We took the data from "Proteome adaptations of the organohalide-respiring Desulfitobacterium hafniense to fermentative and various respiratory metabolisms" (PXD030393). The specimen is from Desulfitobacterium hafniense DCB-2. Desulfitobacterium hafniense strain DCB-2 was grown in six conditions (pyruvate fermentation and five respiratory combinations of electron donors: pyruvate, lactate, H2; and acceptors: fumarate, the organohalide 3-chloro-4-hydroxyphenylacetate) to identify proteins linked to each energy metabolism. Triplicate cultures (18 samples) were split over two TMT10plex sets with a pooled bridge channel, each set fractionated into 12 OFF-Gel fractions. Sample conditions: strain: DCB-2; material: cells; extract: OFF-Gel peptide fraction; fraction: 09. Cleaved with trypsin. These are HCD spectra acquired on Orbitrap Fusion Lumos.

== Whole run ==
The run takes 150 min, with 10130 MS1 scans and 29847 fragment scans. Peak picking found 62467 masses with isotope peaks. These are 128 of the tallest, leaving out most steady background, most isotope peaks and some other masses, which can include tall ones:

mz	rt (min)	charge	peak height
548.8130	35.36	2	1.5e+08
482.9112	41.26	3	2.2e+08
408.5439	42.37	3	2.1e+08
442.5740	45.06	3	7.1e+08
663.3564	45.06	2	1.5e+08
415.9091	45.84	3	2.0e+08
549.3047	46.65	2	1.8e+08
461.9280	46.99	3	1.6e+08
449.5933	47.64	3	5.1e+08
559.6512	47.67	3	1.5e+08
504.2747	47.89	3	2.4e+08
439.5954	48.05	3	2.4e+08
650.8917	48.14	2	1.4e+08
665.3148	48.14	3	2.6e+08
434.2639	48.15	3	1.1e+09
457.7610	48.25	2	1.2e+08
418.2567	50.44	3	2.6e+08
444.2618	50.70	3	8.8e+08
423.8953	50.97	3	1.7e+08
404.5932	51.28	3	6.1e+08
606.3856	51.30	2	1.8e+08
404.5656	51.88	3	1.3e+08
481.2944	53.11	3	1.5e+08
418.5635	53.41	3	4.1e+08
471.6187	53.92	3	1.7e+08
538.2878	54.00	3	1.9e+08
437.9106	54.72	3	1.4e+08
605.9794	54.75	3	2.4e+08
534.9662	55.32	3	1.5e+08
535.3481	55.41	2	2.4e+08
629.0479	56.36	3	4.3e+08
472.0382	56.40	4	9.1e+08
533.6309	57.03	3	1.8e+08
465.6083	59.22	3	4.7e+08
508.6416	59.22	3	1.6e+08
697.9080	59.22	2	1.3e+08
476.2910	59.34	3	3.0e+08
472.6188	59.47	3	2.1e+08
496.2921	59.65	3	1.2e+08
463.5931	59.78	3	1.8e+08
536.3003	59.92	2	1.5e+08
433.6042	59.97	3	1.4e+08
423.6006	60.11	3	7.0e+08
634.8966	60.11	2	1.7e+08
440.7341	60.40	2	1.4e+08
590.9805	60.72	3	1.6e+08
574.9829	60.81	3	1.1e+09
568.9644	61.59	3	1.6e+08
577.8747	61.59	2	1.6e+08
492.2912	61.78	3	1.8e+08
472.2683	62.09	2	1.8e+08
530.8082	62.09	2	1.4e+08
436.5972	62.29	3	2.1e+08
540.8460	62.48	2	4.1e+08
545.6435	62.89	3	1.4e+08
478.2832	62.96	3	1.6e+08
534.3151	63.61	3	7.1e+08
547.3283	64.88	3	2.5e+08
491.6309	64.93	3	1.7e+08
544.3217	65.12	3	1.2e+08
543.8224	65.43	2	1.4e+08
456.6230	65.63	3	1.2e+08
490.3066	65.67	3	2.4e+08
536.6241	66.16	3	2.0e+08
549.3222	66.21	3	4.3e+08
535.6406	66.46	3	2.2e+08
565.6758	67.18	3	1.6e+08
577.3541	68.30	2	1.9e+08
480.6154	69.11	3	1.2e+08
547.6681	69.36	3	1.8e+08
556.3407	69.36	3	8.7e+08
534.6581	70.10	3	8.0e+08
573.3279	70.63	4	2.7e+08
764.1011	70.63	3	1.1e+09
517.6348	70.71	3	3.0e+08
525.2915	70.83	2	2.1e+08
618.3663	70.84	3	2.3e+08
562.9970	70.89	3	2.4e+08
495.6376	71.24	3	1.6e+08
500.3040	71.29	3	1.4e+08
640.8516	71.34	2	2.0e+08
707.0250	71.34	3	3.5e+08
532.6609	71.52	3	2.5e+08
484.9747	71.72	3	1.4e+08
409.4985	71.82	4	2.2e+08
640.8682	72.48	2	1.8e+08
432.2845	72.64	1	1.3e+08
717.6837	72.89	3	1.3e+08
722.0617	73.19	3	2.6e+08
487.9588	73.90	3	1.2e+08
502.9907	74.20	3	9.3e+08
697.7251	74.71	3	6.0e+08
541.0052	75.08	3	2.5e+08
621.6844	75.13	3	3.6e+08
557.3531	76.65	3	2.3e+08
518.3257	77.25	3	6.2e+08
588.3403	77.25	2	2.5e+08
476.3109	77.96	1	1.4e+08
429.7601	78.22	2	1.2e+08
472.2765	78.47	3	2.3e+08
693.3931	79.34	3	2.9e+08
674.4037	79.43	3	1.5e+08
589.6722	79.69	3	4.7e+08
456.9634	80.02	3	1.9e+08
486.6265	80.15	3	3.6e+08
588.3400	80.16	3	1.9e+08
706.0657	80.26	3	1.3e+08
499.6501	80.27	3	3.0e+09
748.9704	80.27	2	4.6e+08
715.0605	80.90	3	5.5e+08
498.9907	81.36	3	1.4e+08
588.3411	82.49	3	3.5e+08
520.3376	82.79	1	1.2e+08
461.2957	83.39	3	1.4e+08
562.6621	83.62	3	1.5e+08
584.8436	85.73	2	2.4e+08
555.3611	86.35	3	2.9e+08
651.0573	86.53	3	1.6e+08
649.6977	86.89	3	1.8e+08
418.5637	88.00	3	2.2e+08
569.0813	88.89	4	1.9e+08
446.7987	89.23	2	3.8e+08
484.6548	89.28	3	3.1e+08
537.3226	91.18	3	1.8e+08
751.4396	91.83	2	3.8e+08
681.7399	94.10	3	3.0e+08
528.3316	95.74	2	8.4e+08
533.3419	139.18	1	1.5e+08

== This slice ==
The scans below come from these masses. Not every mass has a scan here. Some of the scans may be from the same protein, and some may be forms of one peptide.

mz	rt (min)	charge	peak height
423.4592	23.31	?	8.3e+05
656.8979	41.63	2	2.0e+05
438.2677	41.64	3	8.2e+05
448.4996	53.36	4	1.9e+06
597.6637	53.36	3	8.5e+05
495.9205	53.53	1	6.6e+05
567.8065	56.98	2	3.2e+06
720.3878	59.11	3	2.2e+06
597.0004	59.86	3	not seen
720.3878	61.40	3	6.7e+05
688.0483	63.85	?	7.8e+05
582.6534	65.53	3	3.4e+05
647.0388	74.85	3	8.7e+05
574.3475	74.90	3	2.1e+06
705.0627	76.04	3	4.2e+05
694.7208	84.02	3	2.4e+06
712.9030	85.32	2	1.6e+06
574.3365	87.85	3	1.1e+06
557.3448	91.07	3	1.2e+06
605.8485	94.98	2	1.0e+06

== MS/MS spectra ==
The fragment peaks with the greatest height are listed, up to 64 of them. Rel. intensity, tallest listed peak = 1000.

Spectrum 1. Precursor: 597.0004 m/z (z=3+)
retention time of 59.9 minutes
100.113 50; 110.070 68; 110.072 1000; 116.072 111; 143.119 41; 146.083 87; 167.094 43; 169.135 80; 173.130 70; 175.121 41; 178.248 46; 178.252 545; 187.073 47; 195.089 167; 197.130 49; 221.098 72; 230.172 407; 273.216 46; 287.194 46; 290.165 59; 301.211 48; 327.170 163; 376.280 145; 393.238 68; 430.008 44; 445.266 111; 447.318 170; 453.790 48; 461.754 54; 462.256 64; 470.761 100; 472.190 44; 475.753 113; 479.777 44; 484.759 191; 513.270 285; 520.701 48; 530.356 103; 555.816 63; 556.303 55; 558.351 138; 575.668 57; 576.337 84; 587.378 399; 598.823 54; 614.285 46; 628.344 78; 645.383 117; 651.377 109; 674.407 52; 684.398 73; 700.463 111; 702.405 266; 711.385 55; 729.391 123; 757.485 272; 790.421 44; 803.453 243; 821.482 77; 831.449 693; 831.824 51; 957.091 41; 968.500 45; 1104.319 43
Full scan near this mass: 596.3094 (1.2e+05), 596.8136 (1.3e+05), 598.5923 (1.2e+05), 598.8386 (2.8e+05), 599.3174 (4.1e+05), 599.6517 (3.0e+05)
What each peak is: 110.07 is immonium H; 167.09 is internal HG-CO; 187.07 is internal GE; 195.09 is internal HG; 230.17 is whole tag; 287.19 is b1; 376.28 is y1; 445.27 is b3; 447.32 is y2; 475.75 is b8-H2O++; 479.78 is y7++; 484.76 is b8++; 513.27 is b9++; 530.36 is a4; 558.35 is b4; 575.67 is precursor-CH4SO+++; 587.38 is y4-CH4SO; 645.38 is b5; 651.38 is y4; 674.41 is a6; 684.40 is b6-H2O; 700.46 is y5-CH4SO; 702.41 is b6; 757.49 is y6-CH4SO; 803.45 is a7; 821.48 is y6; 831.45 is b7
Potential peptides:
1) [+229.1629]-GGTLSGEHGIGM[+15.9949]AK[+229.1629] [almost certain, 99%]

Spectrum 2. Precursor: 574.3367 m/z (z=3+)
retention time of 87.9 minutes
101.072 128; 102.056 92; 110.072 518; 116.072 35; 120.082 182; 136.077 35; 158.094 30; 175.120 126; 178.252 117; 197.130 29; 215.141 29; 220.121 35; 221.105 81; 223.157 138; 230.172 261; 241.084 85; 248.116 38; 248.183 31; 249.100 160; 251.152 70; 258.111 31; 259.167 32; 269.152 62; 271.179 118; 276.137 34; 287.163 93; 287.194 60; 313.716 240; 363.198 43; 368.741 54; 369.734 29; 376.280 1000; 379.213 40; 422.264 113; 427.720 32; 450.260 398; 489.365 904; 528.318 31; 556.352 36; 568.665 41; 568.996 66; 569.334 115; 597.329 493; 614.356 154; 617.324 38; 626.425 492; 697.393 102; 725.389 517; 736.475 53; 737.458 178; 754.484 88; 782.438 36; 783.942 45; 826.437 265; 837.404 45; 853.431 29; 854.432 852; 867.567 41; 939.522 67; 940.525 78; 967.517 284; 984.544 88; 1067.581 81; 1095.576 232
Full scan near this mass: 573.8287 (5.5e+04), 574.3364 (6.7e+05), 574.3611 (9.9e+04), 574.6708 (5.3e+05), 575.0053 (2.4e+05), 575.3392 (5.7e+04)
What each peak is: 101.07 is immonium Q; 102.06 is immonium E; 110.07 is immonium H; 120.08 is immonium F; 136.08 is immonium Y; 223.16 is internal HI-CO; 230.17 is whole tag; 251.15 is internal HI; 258.11 is internal QE; 276.14 is internal FQ; 287.19 is b1; 313.72 is y3++; 376.28 is y1; 379.21 is internal LQH; 422.26 is a2; 450.26 is b2; 489.37 is y2; 568.67 is precursor-NH3+++; 569.00 is precursor-NH3+++ isotope; 569.33 is a3; 597.33 is b3; 626.43 is y3; 697.39 is a4; 725.39 is b4; 736.48 is y4-H2O; 737.46 is y4-NH3; 754.48 is y4; 826.44 is a5; 837.40 is b5-NH3; 854.43 is b5; 867.57 is y5; 939.52 is a6; 940.53 is a6 isotope; 967.52 is b6; 1067.58 is a7; 1095.58 is b7
Potential peptides:
1) [+229.1629]-GYFQELQHIK[+229.1629] [almost certain, 99%]

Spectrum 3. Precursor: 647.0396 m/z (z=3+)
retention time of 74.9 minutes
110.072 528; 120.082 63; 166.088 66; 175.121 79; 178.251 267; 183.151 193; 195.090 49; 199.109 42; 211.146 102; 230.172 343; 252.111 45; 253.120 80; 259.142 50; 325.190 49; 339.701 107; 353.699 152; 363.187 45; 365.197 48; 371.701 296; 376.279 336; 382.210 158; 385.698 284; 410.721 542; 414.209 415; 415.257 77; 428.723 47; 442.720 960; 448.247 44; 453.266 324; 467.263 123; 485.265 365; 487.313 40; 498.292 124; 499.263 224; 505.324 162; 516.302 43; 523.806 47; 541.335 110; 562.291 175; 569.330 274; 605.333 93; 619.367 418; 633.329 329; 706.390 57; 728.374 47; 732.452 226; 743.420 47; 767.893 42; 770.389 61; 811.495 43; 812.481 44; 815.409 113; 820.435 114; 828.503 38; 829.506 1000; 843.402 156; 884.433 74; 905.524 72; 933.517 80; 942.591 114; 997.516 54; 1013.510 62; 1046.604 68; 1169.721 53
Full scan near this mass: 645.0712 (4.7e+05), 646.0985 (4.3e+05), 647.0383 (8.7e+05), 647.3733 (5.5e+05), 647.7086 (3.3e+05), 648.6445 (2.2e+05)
What each peak is: 110.07 is immonium H; 183.15 is internal LP-CO; 195.09 is internal HG; 211.15 is internal LP; 230.17 is whole tag; 252.11 is internal HGG; 325.19 is internal PLN; 365.20 is internal HGGI; 376.28 is y1; 385.70 is b5++; 414.21 is b6++; 415.26 is y5++; 442.72 is b7++; 448.25 is b2; 487.31 is y2-H2O; 498.29 is b3-CH4SO; 499.26 is b8++; 505.32 is y2; 562.29 is b3; 569.33 is b4-CH4SO; 605.33 is a4; 619.37 is y3; 633.33 is b4; 706.39 is b5-CH4SO; 732.45 is y4; 770.39 is b5; 811.50 is y5-H2O; 812.48 is y5-NH3; 820.44 is b7-CH4SO; 829.51 is y5; 884.43 is b7; 933.52 is b8-CH4SO; 942.59 is y6; 997.52 is b8; 1046.60 is b9-CH4SO; 1169.72 is y9
Potential peptides:
1) [+229.1629]-AM[+15.9949]NAHGGILPLNEK[+229.1629] [almost certain, 99%]

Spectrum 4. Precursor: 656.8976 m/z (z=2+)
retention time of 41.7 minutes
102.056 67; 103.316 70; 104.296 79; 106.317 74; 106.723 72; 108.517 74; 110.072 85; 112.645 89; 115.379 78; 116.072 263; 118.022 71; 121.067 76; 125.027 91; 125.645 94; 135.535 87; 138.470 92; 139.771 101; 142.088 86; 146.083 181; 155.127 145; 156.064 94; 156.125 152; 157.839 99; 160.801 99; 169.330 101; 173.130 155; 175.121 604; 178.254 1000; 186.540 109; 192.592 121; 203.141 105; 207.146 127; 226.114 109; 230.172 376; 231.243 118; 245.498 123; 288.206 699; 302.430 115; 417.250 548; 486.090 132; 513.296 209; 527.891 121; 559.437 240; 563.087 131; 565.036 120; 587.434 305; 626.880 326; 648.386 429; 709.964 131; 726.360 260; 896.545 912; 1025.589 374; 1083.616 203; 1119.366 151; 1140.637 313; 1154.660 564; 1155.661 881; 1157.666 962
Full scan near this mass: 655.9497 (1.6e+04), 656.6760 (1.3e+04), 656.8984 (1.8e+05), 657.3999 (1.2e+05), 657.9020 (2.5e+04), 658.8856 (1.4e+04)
What each peak is: 102.06 is immonium E; 110.07 is immonium H; 175.12 is y1; 230.17 is whole tag; 288.21 is y2; 417.25 is y3; 513.30 is b5++; 559.44 is a1; 587.43 is b1; 648.39 is precursor-NH3++; 726.36 is y6; 896.55 is b4; 1025.59 is b5
Potential peptides:
1) [+229.1629]-K[+229.1629]HGDELR [more likely than not, 75%]

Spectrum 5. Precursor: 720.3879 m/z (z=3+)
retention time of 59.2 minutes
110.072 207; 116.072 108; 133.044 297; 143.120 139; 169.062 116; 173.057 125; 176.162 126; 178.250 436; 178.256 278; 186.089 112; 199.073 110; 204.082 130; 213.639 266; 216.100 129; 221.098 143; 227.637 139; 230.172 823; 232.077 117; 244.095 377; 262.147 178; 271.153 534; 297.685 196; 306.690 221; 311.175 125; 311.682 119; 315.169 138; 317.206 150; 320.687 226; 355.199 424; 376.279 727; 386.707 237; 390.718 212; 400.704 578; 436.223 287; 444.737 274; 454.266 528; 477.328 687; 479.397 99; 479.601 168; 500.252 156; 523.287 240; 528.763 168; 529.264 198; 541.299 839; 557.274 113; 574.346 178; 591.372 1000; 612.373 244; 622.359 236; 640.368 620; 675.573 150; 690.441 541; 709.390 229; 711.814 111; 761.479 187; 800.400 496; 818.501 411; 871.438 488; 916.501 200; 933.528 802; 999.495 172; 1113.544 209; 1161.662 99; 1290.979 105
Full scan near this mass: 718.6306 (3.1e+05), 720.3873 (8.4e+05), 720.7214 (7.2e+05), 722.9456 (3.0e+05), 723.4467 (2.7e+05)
What each peak is: 110.07 is immonium H; 133.04 is immonium C(cam); 173.06 is internal N[+0.9840]G; 186.09 is internal QG; 204.08 is internal C[+57.0215]A-CO; 216.10 is internal NT; 227.64 is b2++; 230.17 is whole tag; 232.08 is internal C[+57.0215]A; 244.10 is internal N[+0.9840]GA; 262.15 is b3-H2O++; 271.15 is b3++; 311.68 is b4-H2O++; 315.17 is internal VNT; 317.21 is b1; 320.69 is b4++; 376.28 is y1; 400.70 is b5++; 436.22 is b6++; 454.27 is b2; 477.33 is y2; 500.25 is b7++; 523.29 is b3-H2O; 528.76 is b8++; 529.26 is b8++ isotope; 541.30 is b3; 557.27 is b9++; 574.35 is y3-NH3; 591.37 is y3; 612.37 is a4; 622.36 is b4-H2O; 640.37 is b4; 690.44 is y4; 761.48 is y5; 800.40 is b5; 818.50 is y6; 871.44 is b6; 916.50 is y7-NH3; 933.53 is y7; 999.50 is b7; 1113.54 is b9
Potential peptides:
1) [+229.1629]-SHSVC[+57.0215]AQGGIN[+0.9840]GAVNTK[+229.1629] [highly likely, 90%]

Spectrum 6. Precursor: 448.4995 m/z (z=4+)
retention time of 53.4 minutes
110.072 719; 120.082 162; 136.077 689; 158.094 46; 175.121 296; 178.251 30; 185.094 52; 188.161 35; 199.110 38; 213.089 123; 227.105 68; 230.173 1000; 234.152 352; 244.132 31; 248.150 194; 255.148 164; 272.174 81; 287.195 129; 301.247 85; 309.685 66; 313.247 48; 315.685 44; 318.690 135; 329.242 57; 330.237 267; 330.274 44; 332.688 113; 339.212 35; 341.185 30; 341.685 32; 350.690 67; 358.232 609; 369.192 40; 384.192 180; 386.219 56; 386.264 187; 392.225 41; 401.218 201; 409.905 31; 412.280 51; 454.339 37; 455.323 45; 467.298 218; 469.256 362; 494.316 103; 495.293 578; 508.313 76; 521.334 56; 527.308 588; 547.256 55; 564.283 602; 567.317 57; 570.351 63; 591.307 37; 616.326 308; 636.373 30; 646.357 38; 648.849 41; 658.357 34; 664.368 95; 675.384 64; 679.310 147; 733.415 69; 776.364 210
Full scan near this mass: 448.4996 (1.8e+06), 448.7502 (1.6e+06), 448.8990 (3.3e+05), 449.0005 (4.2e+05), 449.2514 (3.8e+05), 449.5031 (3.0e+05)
What each peak is: 110.07 is immonium H; 136.08 is immonium Y; 158.09 is y1-NH3; 175.12 is y1; 185.09 is internal PD-CO; 199.11 is internal PE-CO; 213.09 is internal PD; 227.11 is internal PE; 230.17 is whole tag; 248.15 is b3++; 287.20 is b1; 330.24 is a2; 339.21 is b5+++; 358.23 is b2; 384.19 is y3-NH3; 401.22 is y3; 409.91 is b7+++; 455.32 is internal K[+229.1629]P; 467.30 is a3; 495.29 is b3; 508.31 is b5++; 521.33 is internal YK[+229.1629]; 547.26 is y4-NH3; 564.28 is y4; 567.32 is y7++; 570.35 is internal K[+229.1629]PD; 648.85 is y8++; 658.36 is b4; 679.31 is y5; 733.42 is internal YK[+229.1629]PD; 776.36 is y6
Potential peptides:
1) [+229.1629]-GAHYK[+229.1629]PDYPER [almost certain, 98%]

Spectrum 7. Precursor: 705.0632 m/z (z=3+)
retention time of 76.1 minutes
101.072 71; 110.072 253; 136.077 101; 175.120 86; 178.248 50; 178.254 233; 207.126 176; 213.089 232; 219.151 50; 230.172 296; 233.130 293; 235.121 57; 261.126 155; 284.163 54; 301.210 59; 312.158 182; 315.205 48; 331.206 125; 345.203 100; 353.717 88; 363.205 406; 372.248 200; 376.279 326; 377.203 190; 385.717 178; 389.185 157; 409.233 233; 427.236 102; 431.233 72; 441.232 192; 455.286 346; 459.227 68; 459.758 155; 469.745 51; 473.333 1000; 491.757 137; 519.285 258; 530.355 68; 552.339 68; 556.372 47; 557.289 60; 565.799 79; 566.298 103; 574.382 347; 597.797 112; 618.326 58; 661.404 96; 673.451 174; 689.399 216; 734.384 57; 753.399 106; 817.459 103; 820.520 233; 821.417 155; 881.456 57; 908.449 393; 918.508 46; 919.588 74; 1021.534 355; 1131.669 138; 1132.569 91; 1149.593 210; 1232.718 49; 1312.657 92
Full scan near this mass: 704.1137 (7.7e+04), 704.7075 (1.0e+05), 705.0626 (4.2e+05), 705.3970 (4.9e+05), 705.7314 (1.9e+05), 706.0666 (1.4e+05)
What each peak is: 101.07 is immonium Q; 110.07 is immonium H; 230.17 is whole tag; 301.21 is b1; 312.16 is internal PDV; 372.25 is b2; 376.28 is y1; 377.20 is b5++; 441.23 is b6++; 455.29 is b3-CH4SO; 459.23 is internal PDVF; 473.33 is y2; 491.76 is b7++; 519.29 is b3; 552.34 is b4-CH4SO; 556.37 is y3-H2O; 574.38 is y3; 597.80 is b9++; 673.45 is y4; 689.40 is b5-CH4SO; 753.40 is b5; 817.46 is b6-CH4SO; 820.52 is y5; 881.46 is b6; 918.51 is b7-CH4SO; 919.59 is y6; 1131.67 is y8; 1232.72 is y9
Potential peptides:
1) [+229.1629]-AAM[+15.9949]PHQTPDVFVTPK[+229.1629] [almost certain, 99%]

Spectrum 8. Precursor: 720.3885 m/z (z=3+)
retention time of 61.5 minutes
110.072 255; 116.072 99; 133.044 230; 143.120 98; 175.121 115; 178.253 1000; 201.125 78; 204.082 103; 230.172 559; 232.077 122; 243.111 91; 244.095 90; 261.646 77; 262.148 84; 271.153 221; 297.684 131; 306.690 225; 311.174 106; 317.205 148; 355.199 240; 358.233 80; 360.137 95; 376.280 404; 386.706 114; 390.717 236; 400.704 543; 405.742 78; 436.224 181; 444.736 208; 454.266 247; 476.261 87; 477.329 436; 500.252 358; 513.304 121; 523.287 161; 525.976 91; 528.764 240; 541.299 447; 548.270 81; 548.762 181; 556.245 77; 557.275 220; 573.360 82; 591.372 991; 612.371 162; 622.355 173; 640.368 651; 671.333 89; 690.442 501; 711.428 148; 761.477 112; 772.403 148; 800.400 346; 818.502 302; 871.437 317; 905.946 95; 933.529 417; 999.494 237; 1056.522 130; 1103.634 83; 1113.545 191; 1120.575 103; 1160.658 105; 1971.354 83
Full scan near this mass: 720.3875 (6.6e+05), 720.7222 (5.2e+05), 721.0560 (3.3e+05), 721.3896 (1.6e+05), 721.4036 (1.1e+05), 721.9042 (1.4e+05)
Same precursor as scan 5, but 2 min later. Recurring here: scan 5's b9++, y1, y2, y3, y4, y5, y6 and y7.
What each peak is: 110.07 is immonium H; 133.04 is immonium C(cam); 204.08 is internal C[+57.0215]A-CO; 230.17 is whole tag; 232.08 is internal C[+57.0215]A; 243.11 is internal QGG; 244.10 is internal N[+0.9840]GA; 262.15 is b3-H2O++; 271.15 is b3++; 317.21 is b1; 360.14 is internal C[+57.0215]AQ; 376.28 is y1; 400.70 is b5++; 436.22 is b6++; 454.27 is b2; 477.33 is y2; 500.25 is b7++; 513.30 is a3; 523.29 is b3-H2O; 528.76 is b8++; 541.30 is b3; 548.27 is b9-H2O++; 548.76 is b9-NH3++; 557.28 is b9++; 573.36 is y3-H2O; 591.37 is y3; 612.37 is a4; 622.36 is b4-H2O; 640.37 is b4; 671.33 is b11++; 690.44 is y4; 761.48 is y5; 772.40 is a5; 800.40 is b5; 818.50 is y6; 871.44 is b6; 933.53 is y7; 999.49 is b7; 1056.52 is b8; 1103.63 is y9; 1113.55 is b9; 1160.66 is y10
Potential peptides:
1) [+229.1629]-SHSVC[+57.0215]AQGGIN[+0.9840]GAVNTK[+229.1629] [almost certain, 99%]

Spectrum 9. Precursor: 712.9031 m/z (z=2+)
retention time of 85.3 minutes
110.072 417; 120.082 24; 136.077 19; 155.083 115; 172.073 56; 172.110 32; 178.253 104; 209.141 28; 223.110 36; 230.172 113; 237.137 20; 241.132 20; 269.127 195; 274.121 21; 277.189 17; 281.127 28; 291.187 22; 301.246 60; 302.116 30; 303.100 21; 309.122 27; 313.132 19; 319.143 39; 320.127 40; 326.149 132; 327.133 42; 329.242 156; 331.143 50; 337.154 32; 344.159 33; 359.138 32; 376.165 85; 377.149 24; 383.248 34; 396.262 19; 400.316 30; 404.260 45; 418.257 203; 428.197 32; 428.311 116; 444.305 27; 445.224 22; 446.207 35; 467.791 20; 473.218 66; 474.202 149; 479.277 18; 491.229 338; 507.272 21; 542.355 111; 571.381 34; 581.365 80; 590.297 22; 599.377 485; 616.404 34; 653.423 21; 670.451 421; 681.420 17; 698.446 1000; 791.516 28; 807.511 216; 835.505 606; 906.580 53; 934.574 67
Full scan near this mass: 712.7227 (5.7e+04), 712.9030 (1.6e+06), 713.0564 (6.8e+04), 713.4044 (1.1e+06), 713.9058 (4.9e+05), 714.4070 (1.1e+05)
What each peak is: 110.07 is immonium H; 120.08 is immonium F; 155.08 is internal PG; 172.07 is internal NG; 209.14 is internal VH-CO; 223.11 is y2; 230.17 is whole tag; 237.14 is internal VH; 269.13 is internal PGN; 301.25 is a1; 319.14 is y3-H2O; 320.13 is y3-NH3; 326.15 is internal PGNG; 329.24 is b1; 337.15 is y3; 376.17 is y4-H2O; 377.15 is y4-NH3; 400.32 is a2; 418.26 is b6++; 428.31 is b2; 467.79 is b7++; 474.20 is y5-NH3; 491.23 is y5; 542.36 is b3; 571.38 is a4; 581.37 is b4-H2O; 590.30 is y6; 599.38 is b4; 670.45 is a5; 681.42 is b5-NH3; 698.45 is b5; 807.51 is a6; 835.51 is b6; 906.58 is a7; 934.57 is b7
Potential peptides:
1) [+229.1629]-VVNGVHVPGNGF [almost certain, 99%]

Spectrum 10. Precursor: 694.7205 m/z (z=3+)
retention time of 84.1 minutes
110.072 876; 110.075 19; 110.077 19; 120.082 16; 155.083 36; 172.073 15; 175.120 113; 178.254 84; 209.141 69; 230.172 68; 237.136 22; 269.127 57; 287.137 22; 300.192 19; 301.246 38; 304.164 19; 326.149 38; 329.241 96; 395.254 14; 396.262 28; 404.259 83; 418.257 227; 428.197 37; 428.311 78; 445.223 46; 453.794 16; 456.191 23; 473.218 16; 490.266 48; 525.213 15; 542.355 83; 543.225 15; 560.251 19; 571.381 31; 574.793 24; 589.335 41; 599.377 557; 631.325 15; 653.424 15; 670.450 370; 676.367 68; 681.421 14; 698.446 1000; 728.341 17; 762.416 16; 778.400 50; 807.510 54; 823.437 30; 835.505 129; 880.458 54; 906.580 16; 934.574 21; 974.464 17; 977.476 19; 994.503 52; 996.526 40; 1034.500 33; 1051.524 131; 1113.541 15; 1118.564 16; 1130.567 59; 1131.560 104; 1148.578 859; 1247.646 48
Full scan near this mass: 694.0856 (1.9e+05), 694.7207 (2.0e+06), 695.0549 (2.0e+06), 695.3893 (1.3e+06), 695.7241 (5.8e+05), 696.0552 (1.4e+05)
Against scan 9, the neutral mass is about 657.35 Da heavier. The peaks in common include scan 9's b1, b2, b3, b4, b5, b6, b6++ and b7. Shifted by that mass: scan 9's y2 to 880.46 (y8 here), y3 to 994.50 (y9 here), y5 to 1148.58 (y11 here), y6 to 1247.65 (y12 here).
What each peak is: 110.07 is immonium H; 120.08 is immonium F; 155.08 is internal PG; 172.07 is internal NG; 175.12 is y1; 209.14 is internal VH-CO; 230.17 is whole tag; 237.14 is internal VH; 269.13 is internal PGN; 287.14 is y2-NH3; 301.25 is a1; 304.16 is y2; 326.15 is internal PGNG; 329.24 is b1; 418.26 is b6++; 428.31 is b2; 473.22 is internal PGNGF; 490.27 is y4; 542.36 is b3; 560.25 is internal PGNGFS; 571.38 is a4; 574.79 is y11++; 589.34 is y5; 599.38 is b4; 670.45 is a5; 676.37 is y6; 681.42 is b5-NH3; 698.45 is b5; 807.51 is a6; 823.44 is y7; 835.51 is b6; 880.46 is y8; 906.58 is a7; 934.57 is b7; 977.48 is y9-NH3; 994.50 is y9; 1034.50 is y10-NH3; 1051.52 is y10; 1130.57 is y11-H2O; 1131.56 is y11-NH3; 1148.58 is y11; 1247.65 is y12
Potential peptides:
1) [+229.1629]-VVNGVHVPGNGFSVSVER [almost certain, 99%]

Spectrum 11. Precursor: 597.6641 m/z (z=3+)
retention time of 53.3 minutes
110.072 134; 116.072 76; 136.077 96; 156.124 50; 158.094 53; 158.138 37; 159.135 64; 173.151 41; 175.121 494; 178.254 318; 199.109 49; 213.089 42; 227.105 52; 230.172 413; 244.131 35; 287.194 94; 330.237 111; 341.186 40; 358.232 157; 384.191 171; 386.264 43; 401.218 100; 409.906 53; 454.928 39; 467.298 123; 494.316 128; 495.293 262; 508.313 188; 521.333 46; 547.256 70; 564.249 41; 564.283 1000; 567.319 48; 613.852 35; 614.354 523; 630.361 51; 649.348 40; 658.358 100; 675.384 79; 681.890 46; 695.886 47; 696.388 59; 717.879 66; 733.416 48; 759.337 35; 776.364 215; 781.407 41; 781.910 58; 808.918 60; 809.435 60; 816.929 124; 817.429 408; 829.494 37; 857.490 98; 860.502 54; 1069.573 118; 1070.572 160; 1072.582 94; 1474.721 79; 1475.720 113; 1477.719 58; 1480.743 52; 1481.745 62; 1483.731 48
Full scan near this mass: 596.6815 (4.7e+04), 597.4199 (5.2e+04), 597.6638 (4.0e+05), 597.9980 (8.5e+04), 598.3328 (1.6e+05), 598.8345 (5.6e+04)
The same neutral mass as scan 6, at another charge and at about the same time. The peaks in common include that scan's b3, b4, b5++, y1, y3, y4, y6 and y7++.
What each peak is: 110.07 is immonium H; 136.08 is immonium Y; 158.09 is y1-NH3; 175.12 is y1; 199.11 is internal PE-CO; 213.09 is internal PD; 227.11 is internal PE; 230.17 is whole tag; 287.19 is b1; 330.24 is a2; 358.23 is b2; 384.19 is y3-NH3; 401.22 is y3; 467.30 is a3; 495.29 is b3; 508.31 is b5++; 521.33 is internal YK[+229.1629]; 547.26 is y4-NH3; 564.28 is y4; 567.32 is y7++; 614.35 is b7++; 630.36 is a4; 658.36 is b4; 695.89 is b8++; 696.39 is b8++ isotope; 733.42 is internal YK[+229.1629]PD; 759.34 is y6-NH3; 776.36 is y6
Potential peptides:
1) [+229.1629]-GAHYK[+229.1629]PDYPER [almost certain, 99%]

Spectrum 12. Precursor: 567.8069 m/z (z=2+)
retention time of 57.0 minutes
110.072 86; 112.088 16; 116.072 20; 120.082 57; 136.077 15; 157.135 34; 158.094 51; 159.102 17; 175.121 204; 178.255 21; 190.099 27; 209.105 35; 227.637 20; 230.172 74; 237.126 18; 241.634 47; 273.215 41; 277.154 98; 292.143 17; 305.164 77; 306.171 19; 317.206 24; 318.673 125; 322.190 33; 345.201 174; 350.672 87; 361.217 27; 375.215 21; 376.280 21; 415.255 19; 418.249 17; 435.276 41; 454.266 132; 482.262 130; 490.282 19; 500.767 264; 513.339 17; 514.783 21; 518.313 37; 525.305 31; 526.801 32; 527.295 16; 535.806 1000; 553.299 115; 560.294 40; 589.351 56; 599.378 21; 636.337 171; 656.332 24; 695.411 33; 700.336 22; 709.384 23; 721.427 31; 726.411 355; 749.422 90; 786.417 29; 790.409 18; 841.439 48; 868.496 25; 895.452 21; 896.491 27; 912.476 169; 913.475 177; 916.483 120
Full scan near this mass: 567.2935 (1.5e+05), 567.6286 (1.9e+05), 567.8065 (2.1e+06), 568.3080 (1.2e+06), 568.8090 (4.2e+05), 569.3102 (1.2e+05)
What each peak is: 110.07 is immonium H; 112.09 is immonium R-NH3; 120.08 is immonium F; 158.09 is y1-NH3; 175.12 is y1; 230.17 is whole tag; 305.16 is y2-NH3; 317.21 is a1; 322.19 is y2; 345.20 is b1; 350.67 is b4++; 418.25 is y3-NH3; 435.28 is y3; 454.27 is a2; 482.26 is b2; 518.31 is y4-CH4SO; 525.31 is a3; 535.81 is precursor-CH4SO++; 553.30 is b3; 589.35 is y5-CH4SO; 636.34 is b4-CH4SO; 700.34 is b4; 726.41 is y6-CH4SO; 749.42 is b5-CH4SO; 790.41 is y6; 896.49 is b6-CH4SO
Potential peptides:
1) [+229.1629]-DHAM[+15.9949]LFR [almost certain, 99%]

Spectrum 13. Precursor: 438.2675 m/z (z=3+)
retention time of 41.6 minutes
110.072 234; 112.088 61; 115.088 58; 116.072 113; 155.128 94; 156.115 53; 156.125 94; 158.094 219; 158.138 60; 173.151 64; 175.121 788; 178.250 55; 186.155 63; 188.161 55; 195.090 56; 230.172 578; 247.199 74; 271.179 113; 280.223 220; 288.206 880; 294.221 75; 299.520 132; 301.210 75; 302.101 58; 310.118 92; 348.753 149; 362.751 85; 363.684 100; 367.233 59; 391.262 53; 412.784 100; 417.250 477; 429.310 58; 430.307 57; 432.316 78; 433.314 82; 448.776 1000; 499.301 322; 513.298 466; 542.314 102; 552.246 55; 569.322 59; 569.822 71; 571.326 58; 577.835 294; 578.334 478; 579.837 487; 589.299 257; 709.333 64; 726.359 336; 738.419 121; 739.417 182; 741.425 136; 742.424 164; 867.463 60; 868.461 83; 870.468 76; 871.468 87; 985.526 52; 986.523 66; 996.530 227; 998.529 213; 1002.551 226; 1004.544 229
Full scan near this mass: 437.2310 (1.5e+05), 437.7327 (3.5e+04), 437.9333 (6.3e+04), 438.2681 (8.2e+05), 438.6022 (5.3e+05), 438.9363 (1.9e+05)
What each peak is: 110.07 is immonium H; 112.09 is immonium R-NH3; 158.09 is y1-NH3; 175.12 is y1; 195.09 is internal HG; 230.17 is whole tag; 271.18 is y2-NH3; 288.21 is y2; 294.22 is b1++; 302.10 is internal GDE; 310.12 is internal HGD; 362.75 is b2++; 363.68 is y6++; 391.26 is b3++; 417.25 is y3; 448.78 is b4++; 513.30 is b5++; 589.30 is y5; 709.33 is y6-NH3; 726.36 is y6
Potential peptides:
1) [+229.1629]-K[+229.1629]HGDELR [almost certain, 99%]

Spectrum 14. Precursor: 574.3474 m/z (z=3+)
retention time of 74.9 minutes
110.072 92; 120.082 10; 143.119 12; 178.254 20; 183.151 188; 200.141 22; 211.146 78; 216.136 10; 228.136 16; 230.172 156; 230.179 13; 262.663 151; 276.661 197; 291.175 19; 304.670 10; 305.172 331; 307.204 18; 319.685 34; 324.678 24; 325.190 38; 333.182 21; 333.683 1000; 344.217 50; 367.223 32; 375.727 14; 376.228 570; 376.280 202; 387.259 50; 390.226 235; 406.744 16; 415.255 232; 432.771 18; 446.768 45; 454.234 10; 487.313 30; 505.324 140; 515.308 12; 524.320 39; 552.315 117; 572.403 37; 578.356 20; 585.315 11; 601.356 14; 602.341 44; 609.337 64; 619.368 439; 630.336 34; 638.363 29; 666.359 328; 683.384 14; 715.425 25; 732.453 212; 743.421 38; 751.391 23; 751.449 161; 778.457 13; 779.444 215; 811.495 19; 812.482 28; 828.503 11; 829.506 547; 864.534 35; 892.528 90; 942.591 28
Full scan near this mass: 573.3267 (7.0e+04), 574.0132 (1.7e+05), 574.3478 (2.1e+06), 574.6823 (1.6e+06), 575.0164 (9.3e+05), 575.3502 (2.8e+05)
Against scan 3, this peptide measures about 218.08 Da lighter. Recurring here: that scan's y1, y2, y3, y4, y5 and y6. Moved by the same mass, divided by the ion's charge: scan 3's b3 to 344.22 (b1 here), b4 to 415.26 (b2 here), b5 to 552.32 (b3 here), b5++ to 276.66 (b3++ here), b6++ to 305.17 (b4++ here).
What each peak is: 110.07 is immonium H; 183.15 is internal LP-CO; 200.14 is internal LN-CO; 211.15 is internal LP; 228.14 is internal LN; 230.17 is whole tag; 276.66 is b3++; 305.17 is b4++; 324.68 is b5-H2O++; 325.19 is internal PLN; 333.68 is b5++; 344.22 is b1; 376.28 is y1; 387.26 is a2; 390.23 is b6++; 406.74 is y5-NH3++; 415.26 is b2; 446.77 is b7++; 454.23 is internal PLNE; 487.31 is y2-H2O; 505.32 is y2; 524.32 is a3; 552.32 is b3; 601.36 is y3-H2O; 602.34 is y3-NH3; 609.34 is b4; 619.37 is y3; 638.36 is a5; 666.36 is b5; 715.43 is y4-NH3; 732.45 is y4; 751.45 is a6; 779.44 is b6; 811.50 is y5-H2O; 812.48 is y5-NH3; 829.51 is y5; 864.53 is a7; 892.53 is b7; 942.59 is y6
Potential peptides:
1) [+229.1629]-NAHGGILPLNEK[+229.1629] [almost certain, 99%]

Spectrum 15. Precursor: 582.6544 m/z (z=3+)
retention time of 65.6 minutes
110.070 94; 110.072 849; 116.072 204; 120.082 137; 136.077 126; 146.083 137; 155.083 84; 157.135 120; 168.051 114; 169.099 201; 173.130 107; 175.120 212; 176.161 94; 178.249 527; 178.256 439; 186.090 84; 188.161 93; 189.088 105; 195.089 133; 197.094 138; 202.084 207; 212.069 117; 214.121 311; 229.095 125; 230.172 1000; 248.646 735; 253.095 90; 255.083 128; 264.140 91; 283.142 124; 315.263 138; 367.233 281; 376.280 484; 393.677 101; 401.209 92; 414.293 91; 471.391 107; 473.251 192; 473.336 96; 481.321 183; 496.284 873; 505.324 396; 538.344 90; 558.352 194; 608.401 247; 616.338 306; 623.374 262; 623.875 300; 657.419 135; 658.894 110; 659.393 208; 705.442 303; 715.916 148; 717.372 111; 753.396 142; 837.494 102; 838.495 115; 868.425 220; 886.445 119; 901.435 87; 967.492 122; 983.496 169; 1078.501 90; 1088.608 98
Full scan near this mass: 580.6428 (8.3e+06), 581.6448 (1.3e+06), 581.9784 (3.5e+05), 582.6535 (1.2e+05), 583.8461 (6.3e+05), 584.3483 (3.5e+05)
What each peak is: no ion series assigned
Potential peptides: unknown

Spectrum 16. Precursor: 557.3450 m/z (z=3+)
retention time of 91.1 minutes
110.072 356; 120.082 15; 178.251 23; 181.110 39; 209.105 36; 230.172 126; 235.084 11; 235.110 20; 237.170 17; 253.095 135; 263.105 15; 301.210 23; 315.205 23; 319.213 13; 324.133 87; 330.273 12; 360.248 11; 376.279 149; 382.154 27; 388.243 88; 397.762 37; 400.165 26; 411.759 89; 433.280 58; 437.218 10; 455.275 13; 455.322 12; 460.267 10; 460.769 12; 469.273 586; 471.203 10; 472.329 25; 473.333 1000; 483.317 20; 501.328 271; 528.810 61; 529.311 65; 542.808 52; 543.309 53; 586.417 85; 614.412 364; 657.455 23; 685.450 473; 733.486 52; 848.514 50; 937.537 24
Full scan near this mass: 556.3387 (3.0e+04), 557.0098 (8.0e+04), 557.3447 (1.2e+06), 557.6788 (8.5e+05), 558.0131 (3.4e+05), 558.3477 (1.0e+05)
What each peak is: 110.07 is immonium H; 120.08 is immonium F; 181.11 is internal AH-CO; 209.11 is internal AH; 230.17 is whole tag; 235.11 is internal DF-CO; 237.17 is y2++; 253.10 is internal HD; 263.11 is internal DF; 301.21 is b1; 324.13 is internal AHD; 360.25 is a2; 376.28 is y1; 388.24 is b2; 400.17 is internal HDF; 411.76 is b6++; 437.22 is internal IAHD; 455.32 is y2-H2O; 460.27 is b7-H2O++; 460.77 is b7-H2O++ isotope; 469.27 is b7++; 471.20 is internal AHDF; 473.33 is y2; 483.32 is b3-H2O; 501.33 is b3; 528.81 is y7++; 529.31 is y7++ isotope; 542.81 is b8++; 543.31 is b8++ isotope; 586.42 is y3; 614.41 is b4; 657.46 is a5; 685.45 is b5; 733.49 is y4; 848.51 is y5; 937.54 is b7
Potential peptides:
1) [+229.1629]-ASIIAHDFIPK[+229.1629] [almost certain, 99%]

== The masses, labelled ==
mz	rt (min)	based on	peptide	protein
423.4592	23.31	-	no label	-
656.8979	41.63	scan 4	[+229.1629]-K[+229.1629]HGDELR (uncertain)	RNA binding S1 domain protein (B8FYK3), if the peptide is right
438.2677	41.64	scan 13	[+229.1629]-K[+229.1629]HGDELR	RNA binding S1 domain protein (B8FYK3)
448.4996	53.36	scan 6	[+229.1629]-GAHYK[+229.1629]PDYPER	succinate dehydrogenase (B8FW22)
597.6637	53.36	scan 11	[+229.1629]-GAHYK[+229.1629]PDYPER	succinate dehydrogenase (B8FW22)
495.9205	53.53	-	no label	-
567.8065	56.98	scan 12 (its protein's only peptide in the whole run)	[+229.1629]-DHAM[+15.9949]LFR	Ferritin (B8FST0) (rests on one peptide)
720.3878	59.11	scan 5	[+229.1629]-SHSVC[+57.0215]AQGGIN[+0.9840]GAVNTK[+229.1629]	succinate dehydrogenase (B8FW22)
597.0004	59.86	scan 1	[+229.1629]-GGTLSGEHGIGM[+15.9949]AK[+229.1629]	FAD linked oxidase domain protein (B8FWM1)
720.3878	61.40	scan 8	[+229.1629]-SHSVC[+57.0215]AQGGIN[+0.9840]GAVNTK[+229.1629]	succinate dehydrogenase (B8FW22)
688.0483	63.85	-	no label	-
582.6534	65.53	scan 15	no label	-
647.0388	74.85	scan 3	[+229.1629]-AM[+15.9949]NAHGGILPLNEK[+229.1629]	RNA binding S1 domain protein (B8FYK3)
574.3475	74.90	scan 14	[+229.1629]-NAHGGILPLNEK[+229.1629]	RNA binding S1 domain protein (B8FYK3)
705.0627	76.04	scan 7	[+229.1629]-AAM[+15.9949]PHQTPDVFVTPK[+229.1629]	FAD linked oxidase domain protein (B8FWM1)
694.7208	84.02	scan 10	[+229.1629]-VVNGVHVPGNGFSVSVER	Propeptide PepSY amd peptidase M4 (B8G254)
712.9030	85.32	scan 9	[+229.1629]-VVNGVHVPGNGF	Propeptide PepSY amd peptidase M4 (B8G254)
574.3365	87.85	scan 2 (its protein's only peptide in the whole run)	[+229.1629]-GYFQELQHIK[+229.1629]	sfsA (rests on one peptide)
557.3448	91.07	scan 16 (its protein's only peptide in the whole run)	[+229.1629]-ASIIAHDFIPK[+229.1629]	GCN5-related N-acetyltransferase (B8FUE4) (rests on one peptide)
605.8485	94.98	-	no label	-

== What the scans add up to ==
- Scans 1 and 7: 2 peptides of FAD linked oxidase domain protein (Dhaf_4518, B8FWM1). These scans cover residues 35-49 and 411-424 of its 462 residues.
- Scans 3, 13 and 14: 3 peptides of RNA binding S1 domain protein (Dhaf_2903, B8FYK3). These scans cover residues 225-238 and 270-276 of its 278 residues. Scan 4 may belong here too.
- Scans 5, 6, 8 and 11: 2 peptides of succinate dehydrogenase (Dhaf_0744, B8FW22). These scans cover residues 38-54 and 527-537 of its 578 residues.
- Scans 9 and 10: 2 peptides of Propeptide PepSY amd peptidase M4 (Dhaf_1316, B8G254). These scans cover residues 465-482 of its 742 residues.